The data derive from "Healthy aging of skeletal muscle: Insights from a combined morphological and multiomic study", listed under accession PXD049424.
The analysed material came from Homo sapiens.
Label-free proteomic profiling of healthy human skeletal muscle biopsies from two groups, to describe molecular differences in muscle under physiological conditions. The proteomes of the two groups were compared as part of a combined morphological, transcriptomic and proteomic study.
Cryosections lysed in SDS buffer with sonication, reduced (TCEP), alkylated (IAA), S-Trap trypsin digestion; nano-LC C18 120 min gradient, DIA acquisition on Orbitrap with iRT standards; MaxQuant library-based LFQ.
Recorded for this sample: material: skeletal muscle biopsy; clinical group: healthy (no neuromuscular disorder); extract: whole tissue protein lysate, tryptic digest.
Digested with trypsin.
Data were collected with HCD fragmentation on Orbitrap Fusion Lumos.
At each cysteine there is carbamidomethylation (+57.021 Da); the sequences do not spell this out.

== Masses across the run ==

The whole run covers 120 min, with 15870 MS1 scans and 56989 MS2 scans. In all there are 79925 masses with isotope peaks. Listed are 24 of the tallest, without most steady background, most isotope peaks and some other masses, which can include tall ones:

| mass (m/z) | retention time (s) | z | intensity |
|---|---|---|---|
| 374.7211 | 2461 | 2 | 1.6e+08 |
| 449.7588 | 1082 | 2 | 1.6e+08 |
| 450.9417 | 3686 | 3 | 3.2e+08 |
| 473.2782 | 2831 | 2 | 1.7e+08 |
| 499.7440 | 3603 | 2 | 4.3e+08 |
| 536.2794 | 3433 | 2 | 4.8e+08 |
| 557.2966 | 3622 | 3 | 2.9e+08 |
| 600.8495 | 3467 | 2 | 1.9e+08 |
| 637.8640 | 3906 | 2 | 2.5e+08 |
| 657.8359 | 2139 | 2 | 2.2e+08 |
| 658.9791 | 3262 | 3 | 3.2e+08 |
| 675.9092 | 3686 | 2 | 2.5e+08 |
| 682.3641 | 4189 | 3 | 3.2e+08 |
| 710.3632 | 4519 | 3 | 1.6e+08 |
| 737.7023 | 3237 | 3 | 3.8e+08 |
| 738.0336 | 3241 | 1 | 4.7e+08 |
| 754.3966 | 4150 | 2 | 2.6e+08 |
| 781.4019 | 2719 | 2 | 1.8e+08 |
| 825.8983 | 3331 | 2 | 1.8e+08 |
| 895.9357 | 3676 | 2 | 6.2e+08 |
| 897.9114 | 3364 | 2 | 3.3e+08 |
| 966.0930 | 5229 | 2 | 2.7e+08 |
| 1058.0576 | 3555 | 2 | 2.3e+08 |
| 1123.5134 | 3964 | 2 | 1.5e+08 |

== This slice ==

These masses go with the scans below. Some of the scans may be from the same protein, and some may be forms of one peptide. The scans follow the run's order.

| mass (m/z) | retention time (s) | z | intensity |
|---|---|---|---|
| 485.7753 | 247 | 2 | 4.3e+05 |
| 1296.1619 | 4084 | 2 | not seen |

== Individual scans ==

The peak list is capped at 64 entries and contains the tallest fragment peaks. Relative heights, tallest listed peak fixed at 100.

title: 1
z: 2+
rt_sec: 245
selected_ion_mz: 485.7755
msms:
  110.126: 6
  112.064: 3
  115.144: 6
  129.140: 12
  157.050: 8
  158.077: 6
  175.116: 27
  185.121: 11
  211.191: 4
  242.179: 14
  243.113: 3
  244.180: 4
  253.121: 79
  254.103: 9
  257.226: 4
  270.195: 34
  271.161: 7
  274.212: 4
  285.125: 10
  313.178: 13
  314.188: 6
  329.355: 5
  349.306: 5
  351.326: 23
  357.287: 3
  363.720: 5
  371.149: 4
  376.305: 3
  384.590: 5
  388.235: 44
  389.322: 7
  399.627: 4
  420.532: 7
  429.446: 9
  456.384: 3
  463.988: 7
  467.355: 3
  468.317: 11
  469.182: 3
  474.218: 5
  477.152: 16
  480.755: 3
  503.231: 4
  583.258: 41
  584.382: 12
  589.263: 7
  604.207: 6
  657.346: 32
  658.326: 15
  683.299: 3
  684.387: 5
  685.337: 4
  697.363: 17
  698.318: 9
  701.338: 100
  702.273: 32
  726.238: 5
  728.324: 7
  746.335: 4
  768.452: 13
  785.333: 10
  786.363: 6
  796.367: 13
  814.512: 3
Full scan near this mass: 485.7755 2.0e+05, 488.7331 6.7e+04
Top hit: LRPTDNVR
Posterior probability: 99%
Could also be: none
Protein: a variant or close relative of Obscurin (OBSCN, Q5VST9)
Peaks accounted for: 175.116 is y(1); 270.195 is b(2); 388.235 is y(3); 697.363 is b(6); 701.338 is y(6)

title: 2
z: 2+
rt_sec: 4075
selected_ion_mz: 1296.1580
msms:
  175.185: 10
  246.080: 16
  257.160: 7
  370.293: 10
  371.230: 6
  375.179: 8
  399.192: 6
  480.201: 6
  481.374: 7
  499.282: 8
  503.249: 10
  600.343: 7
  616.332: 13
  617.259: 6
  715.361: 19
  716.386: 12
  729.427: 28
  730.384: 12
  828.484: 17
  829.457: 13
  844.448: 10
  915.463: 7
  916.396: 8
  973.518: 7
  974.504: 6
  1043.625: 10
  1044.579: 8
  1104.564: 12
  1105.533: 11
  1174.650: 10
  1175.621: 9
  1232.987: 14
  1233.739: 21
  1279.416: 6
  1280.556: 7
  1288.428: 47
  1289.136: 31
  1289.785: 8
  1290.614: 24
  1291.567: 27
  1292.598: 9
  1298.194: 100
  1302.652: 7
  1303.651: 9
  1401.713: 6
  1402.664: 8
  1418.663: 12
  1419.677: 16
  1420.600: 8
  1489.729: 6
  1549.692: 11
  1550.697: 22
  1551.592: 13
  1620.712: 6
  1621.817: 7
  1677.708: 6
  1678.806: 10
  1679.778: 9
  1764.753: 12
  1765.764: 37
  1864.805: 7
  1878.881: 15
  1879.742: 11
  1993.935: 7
Top hit: KKLETDISQIQGEM[Oxidation]EDIIQEAR as its M+1 isotope
Posterior probability: 85%
Could also be: none
Protein: Myosin-1 (MYH1, P12882)
Peaks accounted for: 370.293 is b(3); 503.249 is y(4); 616.332 is y(5); 729.427 is y(6); 828.484 is b(7); 844.448 is y(7); 973.518 is y(8)

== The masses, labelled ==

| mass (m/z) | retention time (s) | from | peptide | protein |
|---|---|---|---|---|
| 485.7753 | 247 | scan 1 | LRPTDNVR | a variant or close relative of OBSCN |
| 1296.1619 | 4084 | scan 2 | KKLETDISQIQGEM[Oxidation]EDIIQEAR as its M+1 isotope | MYH1 |